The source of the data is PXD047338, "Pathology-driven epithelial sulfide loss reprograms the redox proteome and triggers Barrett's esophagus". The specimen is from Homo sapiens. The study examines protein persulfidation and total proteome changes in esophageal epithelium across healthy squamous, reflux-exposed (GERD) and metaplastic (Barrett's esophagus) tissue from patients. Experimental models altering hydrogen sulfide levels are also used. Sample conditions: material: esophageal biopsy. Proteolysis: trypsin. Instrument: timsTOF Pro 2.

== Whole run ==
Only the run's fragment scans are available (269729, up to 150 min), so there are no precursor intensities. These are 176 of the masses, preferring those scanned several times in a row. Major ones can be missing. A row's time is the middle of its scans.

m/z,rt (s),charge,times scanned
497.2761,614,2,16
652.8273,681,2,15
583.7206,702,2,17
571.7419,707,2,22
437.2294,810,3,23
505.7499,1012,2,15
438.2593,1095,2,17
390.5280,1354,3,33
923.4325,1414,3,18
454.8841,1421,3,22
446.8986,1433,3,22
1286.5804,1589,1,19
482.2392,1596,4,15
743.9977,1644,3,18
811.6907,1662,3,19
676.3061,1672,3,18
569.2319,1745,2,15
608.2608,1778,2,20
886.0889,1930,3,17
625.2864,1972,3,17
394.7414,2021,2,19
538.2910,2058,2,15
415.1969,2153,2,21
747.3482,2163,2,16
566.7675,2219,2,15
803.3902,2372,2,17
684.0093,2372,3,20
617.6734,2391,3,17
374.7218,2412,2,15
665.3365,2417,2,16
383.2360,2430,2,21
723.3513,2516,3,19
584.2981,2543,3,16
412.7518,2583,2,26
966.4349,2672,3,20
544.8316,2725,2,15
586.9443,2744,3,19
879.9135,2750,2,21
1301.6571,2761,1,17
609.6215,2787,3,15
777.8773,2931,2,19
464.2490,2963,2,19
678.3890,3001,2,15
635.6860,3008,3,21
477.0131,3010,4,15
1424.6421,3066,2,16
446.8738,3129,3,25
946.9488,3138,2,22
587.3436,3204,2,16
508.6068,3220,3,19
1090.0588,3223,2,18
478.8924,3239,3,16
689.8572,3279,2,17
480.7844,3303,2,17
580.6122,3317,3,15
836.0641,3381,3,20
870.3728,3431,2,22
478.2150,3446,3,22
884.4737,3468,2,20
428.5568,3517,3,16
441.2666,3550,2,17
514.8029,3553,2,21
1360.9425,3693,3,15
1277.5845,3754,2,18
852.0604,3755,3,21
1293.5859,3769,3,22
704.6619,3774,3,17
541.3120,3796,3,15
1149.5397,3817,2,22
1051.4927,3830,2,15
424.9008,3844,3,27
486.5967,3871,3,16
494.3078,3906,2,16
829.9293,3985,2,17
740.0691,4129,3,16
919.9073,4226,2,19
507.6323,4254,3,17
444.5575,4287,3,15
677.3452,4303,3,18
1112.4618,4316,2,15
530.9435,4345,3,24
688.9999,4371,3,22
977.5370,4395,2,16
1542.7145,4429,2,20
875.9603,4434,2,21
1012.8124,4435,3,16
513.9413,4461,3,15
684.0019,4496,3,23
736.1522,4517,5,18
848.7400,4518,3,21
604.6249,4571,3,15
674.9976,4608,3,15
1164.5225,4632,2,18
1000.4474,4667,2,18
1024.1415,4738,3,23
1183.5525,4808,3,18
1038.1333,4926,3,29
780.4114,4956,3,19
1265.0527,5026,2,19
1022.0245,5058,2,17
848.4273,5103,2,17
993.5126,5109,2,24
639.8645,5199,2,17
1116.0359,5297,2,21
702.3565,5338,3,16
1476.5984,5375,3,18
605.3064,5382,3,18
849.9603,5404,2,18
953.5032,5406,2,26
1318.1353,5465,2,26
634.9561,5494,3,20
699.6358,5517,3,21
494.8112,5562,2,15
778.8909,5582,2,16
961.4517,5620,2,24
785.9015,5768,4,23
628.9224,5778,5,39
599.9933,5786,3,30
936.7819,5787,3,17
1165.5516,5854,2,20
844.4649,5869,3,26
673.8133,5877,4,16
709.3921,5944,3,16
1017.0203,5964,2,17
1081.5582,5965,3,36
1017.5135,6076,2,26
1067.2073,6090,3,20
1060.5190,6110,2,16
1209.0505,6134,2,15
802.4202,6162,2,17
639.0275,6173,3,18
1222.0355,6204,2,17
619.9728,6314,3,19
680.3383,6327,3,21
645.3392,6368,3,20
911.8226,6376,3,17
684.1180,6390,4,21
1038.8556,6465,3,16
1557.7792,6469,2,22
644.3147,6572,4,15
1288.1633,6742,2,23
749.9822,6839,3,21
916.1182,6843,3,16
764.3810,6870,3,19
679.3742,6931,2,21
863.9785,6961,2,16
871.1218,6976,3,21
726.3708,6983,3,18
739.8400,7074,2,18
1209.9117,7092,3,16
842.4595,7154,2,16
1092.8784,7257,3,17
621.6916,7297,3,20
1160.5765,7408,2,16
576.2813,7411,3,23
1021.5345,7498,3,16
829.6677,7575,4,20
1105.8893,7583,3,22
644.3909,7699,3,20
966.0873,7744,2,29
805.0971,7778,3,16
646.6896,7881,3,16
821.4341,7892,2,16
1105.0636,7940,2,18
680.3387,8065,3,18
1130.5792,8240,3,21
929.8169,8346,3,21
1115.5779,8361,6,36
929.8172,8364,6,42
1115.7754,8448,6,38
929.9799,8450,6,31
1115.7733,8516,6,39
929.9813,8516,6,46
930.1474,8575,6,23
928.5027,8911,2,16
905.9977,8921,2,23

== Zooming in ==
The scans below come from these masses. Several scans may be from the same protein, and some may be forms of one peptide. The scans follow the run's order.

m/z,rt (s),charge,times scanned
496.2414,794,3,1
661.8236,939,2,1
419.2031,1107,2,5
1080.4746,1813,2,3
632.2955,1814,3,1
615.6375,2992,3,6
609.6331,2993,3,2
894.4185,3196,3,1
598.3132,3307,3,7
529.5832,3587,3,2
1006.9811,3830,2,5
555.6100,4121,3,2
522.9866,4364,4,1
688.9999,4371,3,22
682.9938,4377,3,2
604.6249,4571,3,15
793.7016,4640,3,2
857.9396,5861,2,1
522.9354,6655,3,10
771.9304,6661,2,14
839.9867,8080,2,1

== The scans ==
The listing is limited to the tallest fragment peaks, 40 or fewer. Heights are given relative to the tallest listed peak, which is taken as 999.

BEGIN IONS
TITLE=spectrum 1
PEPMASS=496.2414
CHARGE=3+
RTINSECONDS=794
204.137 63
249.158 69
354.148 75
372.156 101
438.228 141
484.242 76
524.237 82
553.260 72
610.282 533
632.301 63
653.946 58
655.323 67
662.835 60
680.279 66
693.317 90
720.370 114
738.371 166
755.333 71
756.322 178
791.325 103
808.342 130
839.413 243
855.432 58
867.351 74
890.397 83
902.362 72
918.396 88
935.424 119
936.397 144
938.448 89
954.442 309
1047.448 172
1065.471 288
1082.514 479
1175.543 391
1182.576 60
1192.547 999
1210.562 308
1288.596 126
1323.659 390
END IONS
Suggested sequence: YIQQDTKGDYQK [99%]
Assignments:
  249.158 a2
  438.228 y3
  553.260 y4
  610.282 y5
  720.370 y6-18
  738.371 y6
  839.413 y7
  954.442 y8
  1065.471 y9-17
  1082.514 y9
  1192.547 y10-18
  1210.562 y10
  1323.659 y11

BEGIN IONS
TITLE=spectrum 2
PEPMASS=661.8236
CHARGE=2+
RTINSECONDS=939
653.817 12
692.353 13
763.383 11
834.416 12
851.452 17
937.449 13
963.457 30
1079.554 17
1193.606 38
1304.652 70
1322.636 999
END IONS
Suggested sequence: ENVEAAQSYRR [90%]
Assignments:
  692.353 y5-17
  763.383 y6-17
  834.416 y7-17
  851.452 y7
  963.457 y8-17
  1079.554 y9
  1193.606 y10
  1322.636 precursor

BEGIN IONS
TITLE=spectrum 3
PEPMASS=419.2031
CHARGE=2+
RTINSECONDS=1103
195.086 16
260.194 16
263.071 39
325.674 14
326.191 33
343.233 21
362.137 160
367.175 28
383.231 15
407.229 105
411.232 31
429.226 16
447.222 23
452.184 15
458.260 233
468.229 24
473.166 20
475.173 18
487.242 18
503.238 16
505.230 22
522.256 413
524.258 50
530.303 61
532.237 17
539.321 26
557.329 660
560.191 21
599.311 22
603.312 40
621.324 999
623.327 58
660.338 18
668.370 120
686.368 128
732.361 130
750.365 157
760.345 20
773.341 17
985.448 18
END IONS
Suggested sequence: SEVDM(+15.99)LK [99%]
Assignments:
  260.194 y2
  343.233 y3-64
  362.137 int(VDM(+15.99))
  367.175 y6-17^2
  407.229 y3
  458.260 y4-64
  505.230 y4-17
  522.256 y4
  557.329 y5-64
  603.312 y5-18
  621.324 y5
  686.368 y6-64
  732.361 y6-18
  750.365 y6

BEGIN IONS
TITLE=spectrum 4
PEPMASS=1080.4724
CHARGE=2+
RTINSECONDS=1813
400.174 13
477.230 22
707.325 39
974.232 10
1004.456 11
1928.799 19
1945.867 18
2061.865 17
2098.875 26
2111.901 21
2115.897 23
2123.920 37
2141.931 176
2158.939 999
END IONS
Suggested sequence: VDNALQSGNSQESVTEQDSK with an aluminium ion in place of three protons (+23.958 Da); the site is not settled [40%]
Assignments:
  477.230 y4
  707.325 y6
  1928.799 y18-17
  1945.867 y18

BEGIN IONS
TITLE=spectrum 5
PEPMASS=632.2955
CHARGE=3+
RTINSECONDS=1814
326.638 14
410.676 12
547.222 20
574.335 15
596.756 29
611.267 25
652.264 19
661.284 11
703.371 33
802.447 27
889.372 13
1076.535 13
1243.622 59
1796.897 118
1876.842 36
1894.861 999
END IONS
Suggested sequence: GISSTKEVLDEDTDEEK [60%]
Assignments:
  547.222 y9^2
  596.756 y10^2
  661.284 y11^2
  703.371 b7

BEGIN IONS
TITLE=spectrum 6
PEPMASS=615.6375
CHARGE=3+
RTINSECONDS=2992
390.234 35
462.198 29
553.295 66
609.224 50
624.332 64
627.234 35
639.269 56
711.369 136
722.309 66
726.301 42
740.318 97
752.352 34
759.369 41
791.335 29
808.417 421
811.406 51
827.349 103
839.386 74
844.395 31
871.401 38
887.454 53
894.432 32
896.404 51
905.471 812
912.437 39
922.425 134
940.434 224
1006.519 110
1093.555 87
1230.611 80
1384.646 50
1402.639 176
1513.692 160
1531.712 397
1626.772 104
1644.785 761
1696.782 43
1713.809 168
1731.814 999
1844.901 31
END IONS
Suggested sequence: LSLEGDHSTPPSAYGSVK [99%]
Assignments:
  390.234 y4
  553.295 y5
  624.332 y6
  711.369 y7
  752.352 b7
  808.417 y8
  839.386 b8
  887.454 y9-18
  905.471 y9
  912.437 a9
  922.425 b9-18
  940.434 b9
  1006.519 y10
  1093.555 y11
  1230.611 y12
  1384.646 y14-18
  1513.692 y15-18
  1531.712 y15
  1626.772 y16-18
  1644.785 y16
  1713.809 y17-18
  1731.814 y17
  1844.901 precursor

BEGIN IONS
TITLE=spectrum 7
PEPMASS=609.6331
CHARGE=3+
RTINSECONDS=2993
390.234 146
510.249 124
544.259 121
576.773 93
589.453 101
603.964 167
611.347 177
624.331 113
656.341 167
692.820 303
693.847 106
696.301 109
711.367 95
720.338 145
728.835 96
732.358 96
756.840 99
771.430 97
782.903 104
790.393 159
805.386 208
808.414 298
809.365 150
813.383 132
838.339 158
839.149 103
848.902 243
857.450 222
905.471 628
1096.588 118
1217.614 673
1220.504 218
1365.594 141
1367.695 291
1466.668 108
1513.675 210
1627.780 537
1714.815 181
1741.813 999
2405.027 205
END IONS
Suggested sequence: LSLEGDHST(-18.01)PPSAYGSVK [15%]; LSLEGD(-18.01)HSTPPSAYGSVK [15%]; LSLEGDHS(-18.01)TPPSAYGSVK [10%]
Same sequence; the site is what is uncertain.
Assignments for the leading candidate:
  390.234 y4
  510.249 b10^2
  603.964 precursor-17^3
  624.331 y6
  692.820 y14^2
  711.367 y7
  805.386 y16-17^2
  808.414 y8
  848.902 y17-17^2
  905.471 y9
  1513.675 y15

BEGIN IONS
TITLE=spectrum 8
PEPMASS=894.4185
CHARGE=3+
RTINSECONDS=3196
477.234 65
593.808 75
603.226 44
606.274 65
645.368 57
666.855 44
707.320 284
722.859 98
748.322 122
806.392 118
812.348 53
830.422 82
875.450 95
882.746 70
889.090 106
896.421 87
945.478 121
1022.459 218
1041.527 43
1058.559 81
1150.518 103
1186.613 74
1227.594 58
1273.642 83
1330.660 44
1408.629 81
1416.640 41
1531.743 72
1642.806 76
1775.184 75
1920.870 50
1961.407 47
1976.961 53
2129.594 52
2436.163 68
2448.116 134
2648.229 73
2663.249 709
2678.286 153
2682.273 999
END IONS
Suggested sequence: VQW(+3.99)KVDNALQSGNSQESVTEQDSK [85%]
Assignments:
  477.234 y4
  593.808 b10^2
  606.274 y5
  645.368 b5
  707.320 y6
  722.859 b13^2
  748.322 y14^2
  806.392 y7
  812.348 y15^2
  830.422 b15^2
  945.478 b8
  1022.459 y9
  1041.527 b9-17
  1058.559 b9
  1150.518 y10
  1186.613 b10
  1227.594 y22^2
  1273.642 b11
  1330.660 b12
  1408.629 y13
  1531.743 b14
  1642.806 b15-17
  2436.163 y22-18
  2448.116 b22

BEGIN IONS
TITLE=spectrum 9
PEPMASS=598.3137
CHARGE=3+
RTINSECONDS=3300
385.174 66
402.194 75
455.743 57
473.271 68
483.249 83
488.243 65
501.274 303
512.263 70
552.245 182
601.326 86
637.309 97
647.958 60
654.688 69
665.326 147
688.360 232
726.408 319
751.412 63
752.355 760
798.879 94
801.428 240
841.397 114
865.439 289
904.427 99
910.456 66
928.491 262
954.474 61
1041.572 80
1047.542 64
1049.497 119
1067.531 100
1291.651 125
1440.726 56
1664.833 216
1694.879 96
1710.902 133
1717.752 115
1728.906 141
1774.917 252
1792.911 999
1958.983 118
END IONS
Suggested sequence: KGTDVPKW(+15.99)ISIM(+15.99)TER [90%]
Assignments:
  385.174 b4-17
  402.194 b4
  455.743 b8-18^2
  473.271 a5
  483.249 b5-18
  488.243 y4-64
  501.274 b5
  552.245 y4
  601.326 y5-64
  665.326 y5
  688.360 y6-64
  726.408 b7
  752.355 y6
  865.439 y7
  928.491 b8
  1041.572 b9
  1049.497 y8-18
  1067.531 y8
  1664.833 y14

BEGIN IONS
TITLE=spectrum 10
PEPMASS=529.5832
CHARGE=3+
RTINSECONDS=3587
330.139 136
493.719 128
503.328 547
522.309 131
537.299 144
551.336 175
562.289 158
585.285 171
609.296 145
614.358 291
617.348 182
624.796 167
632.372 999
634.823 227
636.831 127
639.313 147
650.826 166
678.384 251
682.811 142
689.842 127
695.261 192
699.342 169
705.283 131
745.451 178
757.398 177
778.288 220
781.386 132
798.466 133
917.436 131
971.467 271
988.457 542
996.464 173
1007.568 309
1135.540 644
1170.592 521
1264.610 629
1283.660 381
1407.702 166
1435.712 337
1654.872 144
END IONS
Suggested sequence: SYS(-18.01)PYDM(+15.99)LESIRK [15%]; S(-18.01)YSPYDM(+15.99)LESIRK [15%]; SYSPYD(-18.01)M(+15.99)LESIRK [5%]
Same sequence; the site is what is uncertain.
Assignments for the leading candidate:
  503.328 y4
  614.358 y5-18
  632.372 y5
  695.261 b6
  745.451 y6
  1170.592 y9
  1435.712 y12-64

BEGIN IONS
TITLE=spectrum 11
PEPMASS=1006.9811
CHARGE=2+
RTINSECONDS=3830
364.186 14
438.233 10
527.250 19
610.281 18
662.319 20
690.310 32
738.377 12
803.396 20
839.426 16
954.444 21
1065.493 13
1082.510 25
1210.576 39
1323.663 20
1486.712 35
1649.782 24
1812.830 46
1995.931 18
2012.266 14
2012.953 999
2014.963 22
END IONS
Against scan 1, the neutral mass is about 526.25 Da heavier. The peaks in common include that scan's y3, y5, y6, y7, y8, y9, y10 and y11.
Suggested sequence: SLYYYIQQDTKGDYQK [99%]
Assignments:
  364.186 b3
  438.233 y3
  527.250 b4
  610.281 y5
  662.319 a5
  690.310 b5
  738.377 y6
  803.396 b6
  839.426 y7
  954.444 y8
  1065.493 y9-17
  1082.510 y9
  1210.576 y10
  1323.663 y11
  1486.712 y12
  1649.782 y13
  1812.830 y14
  2012.953 precursor

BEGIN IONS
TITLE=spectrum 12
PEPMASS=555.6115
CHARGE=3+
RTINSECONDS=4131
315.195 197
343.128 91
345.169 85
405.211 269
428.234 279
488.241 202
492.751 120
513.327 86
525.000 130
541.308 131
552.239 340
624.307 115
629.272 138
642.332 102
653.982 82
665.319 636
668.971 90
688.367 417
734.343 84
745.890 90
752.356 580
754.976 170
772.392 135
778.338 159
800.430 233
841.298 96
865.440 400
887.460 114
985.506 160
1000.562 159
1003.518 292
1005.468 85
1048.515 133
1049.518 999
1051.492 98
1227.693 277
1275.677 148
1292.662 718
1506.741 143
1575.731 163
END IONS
Suggested sequence: GTDVPKW(+15.99)ISIM(+15.99)TER [45%]; GTDVP(+15.99)KWISIM(+15.99)TER [10%]
Same sequence; the site is what is uncertain.
Assignments for the leading candidate:
  405.211 y3
  488.241 y4-64
  541.308 int(PKW(+15.99)I)
  552.239 y4
  665.319 y5
  734.343 y6-18
  752.356 y6
  865.440 y7
  1003.518 y8-64
  1049.518 y8-18
  1292.662 y10
  1506.741 y12

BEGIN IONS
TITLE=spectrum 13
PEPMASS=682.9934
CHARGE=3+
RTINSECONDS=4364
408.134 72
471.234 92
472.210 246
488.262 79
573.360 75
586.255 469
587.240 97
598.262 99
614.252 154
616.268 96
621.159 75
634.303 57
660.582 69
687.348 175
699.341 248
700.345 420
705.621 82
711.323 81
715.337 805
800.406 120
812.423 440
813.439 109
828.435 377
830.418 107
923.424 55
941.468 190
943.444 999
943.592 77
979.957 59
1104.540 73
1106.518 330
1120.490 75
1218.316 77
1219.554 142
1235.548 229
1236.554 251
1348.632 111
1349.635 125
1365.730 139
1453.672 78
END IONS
Suggested sequence: RAEDGSVIDYELIDQD(-18.01)AR [75%]; RAEDGSVIDYELID(-18.01)QDAR [10%]
Same sequence; the site is what is uncertain.
Assignments for the leading candidate:
  471.234 y4
  472.210 b4
  586.255 y5
  598.262 b6-18
  616.268 b6
  699.341 y6
  715.337 b7
  812.423 y7
  828.435 b8
  941.468 y8
  943.444 b9
  1104.540 y9
  1106.518 b10
  1219.554 y10
  1235.548 b11
  1236.554 b11 isotope
  1348.632 b12
  1349.635 b12 isotope

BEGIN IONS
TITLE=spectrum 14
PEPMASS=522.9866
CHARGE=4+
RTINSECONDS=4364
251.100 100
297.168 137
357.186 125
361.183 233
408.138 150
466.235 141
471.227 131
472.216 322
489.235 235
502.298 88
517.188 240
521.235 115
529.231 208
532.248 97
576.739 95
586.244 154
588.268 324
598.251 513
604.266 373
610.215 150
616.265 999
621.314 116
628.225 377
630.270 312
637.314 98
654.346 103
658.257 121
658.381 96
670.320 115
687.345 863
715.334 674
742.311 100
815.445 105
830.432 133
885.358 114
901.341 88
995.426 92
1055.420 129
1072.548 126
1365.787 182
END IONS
Suggested sequence: RAEDGSVIDYELIDQDAR and an aluminium ion in place of three protons (+23.958 Da), position not fixed by the fragments [90%]
Assignments:
  357.186 b3
  361.183 y3
  471.227 y4-18
  472.216 b4
  489.235 y4
  529.231 b5
  588.268 a6
  598.251 b6-18
  604.266 y5
  616.265 b6
  715.334 b7
  830.432 y7

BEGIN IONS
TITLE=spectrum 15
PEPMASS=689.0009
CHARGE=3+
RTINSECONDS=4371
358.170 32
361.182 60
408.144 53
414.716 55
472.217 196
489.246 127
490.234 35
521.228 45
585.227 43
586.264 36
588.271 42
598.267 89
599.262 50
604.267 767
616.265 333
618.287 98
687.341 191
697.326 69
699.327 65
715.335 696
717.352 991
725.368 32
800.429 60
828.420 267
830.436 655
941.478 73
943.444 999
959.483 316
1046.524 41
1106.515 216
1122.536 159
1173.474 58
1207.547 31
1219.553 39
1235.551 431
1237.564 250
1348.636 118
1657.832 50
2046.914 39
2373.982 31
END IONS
Relative to scan 14, the neutral mass is about 23.94 Da lighter. Shared peaks include scan 14's b4, b6, b7, y3, y4, y5 and y7.
Suggested sequence: RAEDGSVIDYELIDQDAR [99%]
Assignments:
  358.170 b7^2
  361.182 y3
  414.716 b8^2
  472.217 b4
  489.246 y4
  586.264 y5-18
  588.271 a6
  598.267 b6-18
  604.267 y5
  616.265 b6
  618.287 b11^2
  687.341 a7
  697.326 b7-18
  715.335 b7
  717.352 y6
  725.368 y12^2
  800.429 a8
  828.420 b8
  830.436 y7
  941.478 y8-18
  943.444 b9
  959.483 y8
  1106.515 b10
  1122.536 y9
  1219.553 y10-18
  1235.551 b11
  1237.564 y10
  1348.636 b12

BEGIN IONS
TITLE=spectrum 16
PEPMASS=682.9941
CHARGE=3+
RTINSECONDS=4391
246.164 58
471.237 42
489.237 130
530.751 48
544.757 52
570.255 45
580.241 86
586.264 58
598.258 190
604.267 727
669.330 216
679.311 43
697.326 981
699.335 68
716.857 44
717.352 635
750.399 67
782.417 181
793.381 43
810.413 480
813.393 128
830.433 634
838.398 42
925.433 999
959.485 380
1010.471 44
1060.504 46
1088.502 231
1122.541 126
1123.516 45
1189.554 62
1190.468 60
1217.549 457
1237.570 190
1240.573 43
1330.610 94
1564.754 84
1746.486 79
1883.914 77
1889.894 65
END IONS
Suggested sequence: RAED(-18.01)GSVIDYELIDQDAR [35%]; RAEDGS(-18.01)VIDYELIDQDAR [25%]; RAE(-18.01)DGSVIDYELIDQDAR [25%]
Same sequence; the site is what is uncertain.
Assignments for the leading candidate:
  471.237 y4-18
  489.237 y4
  544.757 b10^2
  580.241 b6-18
  586.264 y5-18
  598.258 b6
  604.267 y5
  669.330 a7
  679.311 b7-18
  697.326 b7
  699.335 y6-18
  716.857 y12-17^2
  717.352 y6
  782.417 a8
  793.381 b8-17
  810.413 b8
  830.433 y7
  925.433 b9
  959.485 y8
  1060.504 a10
  1088.502 b10
  1122.541 y9
  1189.554 a11
  1217.549 b11
  1237.570 y10
  1330.610 b12

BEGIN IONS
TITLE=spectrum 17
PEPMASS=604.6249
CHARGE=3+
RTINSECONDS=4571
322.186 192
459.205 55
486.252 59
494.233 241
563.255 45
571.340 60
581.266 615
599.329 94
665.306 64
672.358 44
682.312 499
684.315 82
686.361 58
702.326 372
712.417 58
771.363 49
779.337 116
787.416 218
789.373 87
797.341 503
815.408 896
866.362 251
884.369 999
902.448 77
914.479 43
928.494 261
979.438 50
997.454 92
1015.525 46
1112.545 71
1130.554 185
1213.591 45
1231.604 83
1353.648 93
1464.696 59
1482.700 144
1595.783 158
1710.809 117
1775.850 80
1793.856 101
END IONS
Suggested sequence: TDLEKDIISDTSGDFR [99%]
Assignments:
  322.186 y2
  459.205 b4
  486.252 int(DLEK)
  494.233 y4
  563.255 y5-18
  581.266 y5
  682.312 y6
  684.315 b6-18
  702.326 b6
  787.416 a7
  797.341 y7
  815.408 b7
  866.362 y8-18
  884.369 y8
  928.494 b8
  979.438 y9-18
  997.454 y9
  1015.525 b9
  1112.545 b10-18
  1130.554 b10
  1213.591 b11-18
  1231.604 b11
  1353.648 y12
  1464.696 y13-18
  1482.700 y13
  1595.783 y14
  1710.809 y15

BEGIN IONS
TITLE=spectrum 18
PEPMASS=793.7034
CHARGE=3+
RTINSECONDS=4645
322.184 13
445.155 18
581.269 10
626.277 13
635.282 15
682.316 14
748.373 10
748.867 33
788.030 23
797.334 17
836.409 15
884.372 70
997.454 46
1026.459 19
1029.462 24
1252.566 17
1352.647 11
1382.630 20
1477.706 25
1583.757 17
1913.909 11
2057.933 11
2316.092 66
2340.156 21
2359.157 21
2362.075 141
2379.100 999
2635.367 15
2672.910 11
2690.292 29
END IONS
Against scan 17, the neutral mass is about 567.24 Da heavier. Recurring here: that scan's y2, y5, y6, y7, y8 and y9. Moved by the same mass: that scan's b4 to 1026.459 (b8 here), b7 to 1382.630 (b11 here).
Suggested sequence: EM(+15.99)YKTDLEKDIISDTSGDFR [90%]
Assignments:
  322.184 y2
  581.269 y5
  626.277 b10-18^2
  635.282 b10^2
  682.316 y6
  748.373 b12^2
  788.030 precursor-17^3
  797.334 y7
  884.372 y8
  997.454 y9
  1026.459 b8
  1029.462 b18^2
  1382.630 b11
  1477.706 b12-18
  2057.933 b18
  2379.100 precursor

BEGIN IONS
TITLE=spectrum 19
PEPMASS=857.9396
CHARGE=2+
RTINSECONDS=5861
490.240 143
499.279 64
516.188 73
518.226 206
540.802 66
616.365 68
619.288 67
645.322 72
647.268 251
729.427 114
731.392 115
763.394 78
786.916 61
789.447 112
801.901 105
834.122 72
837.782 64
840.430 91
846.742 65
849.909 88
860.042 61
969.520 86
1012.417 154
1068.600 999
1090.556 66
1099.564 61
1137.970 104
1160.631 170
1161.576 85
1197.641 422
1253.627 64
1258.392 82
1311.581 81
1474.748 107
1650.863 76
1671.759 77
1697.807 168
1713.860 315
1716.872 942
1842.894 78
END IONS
Suggested sequence: GAM(+15.99)ELEPELLLQEAR [60%]
Assignments:
  518.226 b5
  647.268 b6
  729.427 y6
  1068.600 y9
  1197.641 y10

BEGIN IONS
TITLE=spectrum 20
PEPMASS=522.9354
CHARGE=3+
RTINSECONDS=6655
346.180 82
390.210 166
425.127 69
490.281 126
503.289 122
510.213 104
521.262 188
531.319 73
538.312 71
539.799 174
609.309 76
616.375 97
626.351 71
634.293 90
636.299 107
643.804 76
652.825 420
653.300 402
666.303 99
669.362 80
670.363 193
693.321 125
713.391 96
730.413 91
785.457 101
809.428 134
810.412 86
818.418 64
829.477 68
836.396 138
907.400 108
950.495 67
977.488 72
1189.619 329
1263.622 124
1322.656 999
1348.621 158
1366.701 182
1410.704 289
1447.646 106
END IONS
Suggested sequence: GVDEVTIVNILTNR and an aluminium ion in place of three protons (+23.958 Da), position not fixed by the fragments [90%]
Assignments:
  390.210 y3
  425.127 b4
  503.289 y4
  616.375 y5
  713.391 y6-17
  730.413 y6
  829.477 y7
  1410.704 y12

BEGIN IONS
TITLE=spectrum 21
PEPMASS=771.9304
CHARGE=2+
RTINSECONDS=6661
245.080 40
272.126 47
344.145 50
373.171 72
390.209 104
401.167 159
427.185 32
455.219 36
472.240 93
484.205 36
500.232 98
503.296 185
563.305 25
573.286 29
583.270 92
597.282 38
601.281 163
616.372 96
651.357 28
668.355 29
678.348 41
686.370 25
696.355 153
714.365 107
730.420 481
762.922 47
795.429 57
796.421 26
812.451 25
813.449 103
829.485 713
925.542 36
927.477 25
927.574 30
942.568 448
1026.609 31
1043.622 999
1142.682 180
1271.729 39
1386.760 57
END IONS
Relative to scan 20, the neutral mass is about 23.94 Da lighter. Recurring here: scan 20's y3, y4, y5, y6 and y7. Moved by the same mass: that scan's y12 to 1386.760.
Suggested sequence: GVDEVTIVNILTNR [99%]
Assignments:
  272.126 b3
  344.145 int(VDE)
  373.171 a4
  390.209 y3
  401.167 b4
  472.240 a5
  500.232 b5
  503.296 y4
  573.286 a6
  583.270 b6-18
  601.281 b6
  616.372 y5
  686.370 a7
  696.355 b7-18
  714.365 b7
  730.420 y6
  762.922 precursor-18^2
  795.429 b8-18
  812.451 y7-17
  829.485 y7
  925.542 y8-17
  927.477 b9
  942.568 y8
  1026.609 y9-17
  1043.622 y9
  1142.682 y10
  1271.729 y11
  1386.760 y12

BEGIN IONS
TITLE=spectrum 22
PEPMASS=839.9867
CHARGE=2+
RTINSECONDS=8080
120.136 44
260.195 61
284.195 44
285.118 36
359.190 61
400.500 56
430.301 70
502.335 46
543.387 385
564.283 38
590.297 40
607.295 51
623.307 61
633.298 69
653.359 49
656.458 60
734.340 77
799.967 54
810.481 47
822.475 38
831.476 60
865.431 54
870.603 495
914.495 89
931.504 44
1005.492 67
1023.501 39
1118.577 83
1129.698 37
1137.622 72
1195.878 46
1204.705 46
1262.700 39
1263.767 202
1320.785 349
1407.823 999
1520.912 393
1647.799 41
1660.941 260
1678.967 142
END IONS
Suggested sequence: SALSGHLET(+27.99)VILGLLK [85%]
Assignments:
  260.195 y2
  284.195 int(ILG)
  359.190 b4
  430.301 y4
  543.387 y5
  656.458 y6
  831.476 precursor-17^2
  1005.492 b10-18
  1023.501 b10
  1118.577 b11-18
  1263.767 y11
  1320.785 y12
  1407.823 y13
  1520.912 y14
  1678.967 precursor

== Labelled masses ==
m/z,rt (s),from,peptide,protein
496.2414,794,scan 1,YIQQDTKGDYQK,ANXA2 (or a close relative)
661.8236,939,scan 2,ENVEAAQSYRR,CRLF3
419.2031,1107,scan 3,SEVDM(+15.99)LK,ANXA2 (or a close relative)
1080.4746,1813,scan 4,VDNALQSGNSQESVTEQDSK with an aluminium ion in place of three protons (+23.958 Da) (unlocalised) (only a guess),"Immunoglobulin kappa light chain (P0DOX7) (or a close relative), if the peptide is right"
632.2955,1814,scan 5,GISSTKEVLDEDTDEEK (uncertain),"RABGAP1, if the peptide is right"
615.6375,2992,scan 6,LSLEGDHSTPPSAYGSVK,ANXA2 (or a close relative)
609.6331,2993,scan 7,LSLEGDHST(-18.01)PPSAYGSVK (only a guess),"ANXA2 (or a close relative), if the peptide is right"
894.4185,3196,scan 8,VQW(+3.99)KVDNALQSGNSQESVTEQDSK,Immunoglobulin kappa light chain (P0DOX7) (or a close relative)
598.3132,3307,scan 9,KGTDVPKW(+15.99)ISIM(+15.99)TER,ANXA2 (or a close relative)
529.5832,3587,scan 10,SYS(-18.01)PYDM(+15.99)LESIRK (only a guess),"ANXA2 (or a close relative), if the peptide is right"
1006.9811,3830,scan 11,SLYYYIQQDTKGDYQK,ANXA2 (or a close relative)
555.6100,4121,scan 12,GTDVPKW(+15.99)ISIM(+15.99)TER (only a guess),"ANXA2 (or a close relative), if the peptide is right"
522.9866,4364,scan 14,RAEDGSVIDYELIDQDAR + an aluminium ion in place of three protons (+23.958 Da) (site open),ANXA2
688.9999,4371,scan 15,RAEDGSVIDYELIDQDAR,ANXA2
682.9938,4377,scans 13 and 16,RAEDGSVIDYELIDQD(-18.01)AR (site uncertain),ANXA2
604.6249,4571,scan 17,TDLEKDIISDTSGDFR,ANXA2 (or a close relative)
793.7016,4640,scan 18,EM(+15.99)YKTDLEKDIISDTSGDFR,ANXA2 (or a close relative)
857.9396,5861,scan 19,GAM(+15.99)ELEPELLLQEAR (uncertain),"CRLF3, if the peptide is right"
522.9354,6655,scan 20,"GVDEVTIVNILTNR, carrying an aluminium ion in place of three protons (+23.958 Da) at an undetermined site",ANXA2
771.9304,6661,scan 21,GVDEVTIVNILTNR,ANXA2
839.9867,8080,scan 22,SALSGHLET(+27.99)VILGLLK,ANXA2 (or a close relative)

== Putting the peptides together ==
- Scans 1, 3, 6, 9, 11, 13, 14, 15, 16, 17, 18, 20, 21 and 22: 10 peptides of Annexin A2 (ANXA2, P07355). These scans cover residues 11-28, 50-63, 89-104, 149-168, 179-196, 206-220, 296-302 and 314-329 of its 339 residues. 8 of the peptides could also come from a close relative. Scans 7, 10 and 12 may belong here too.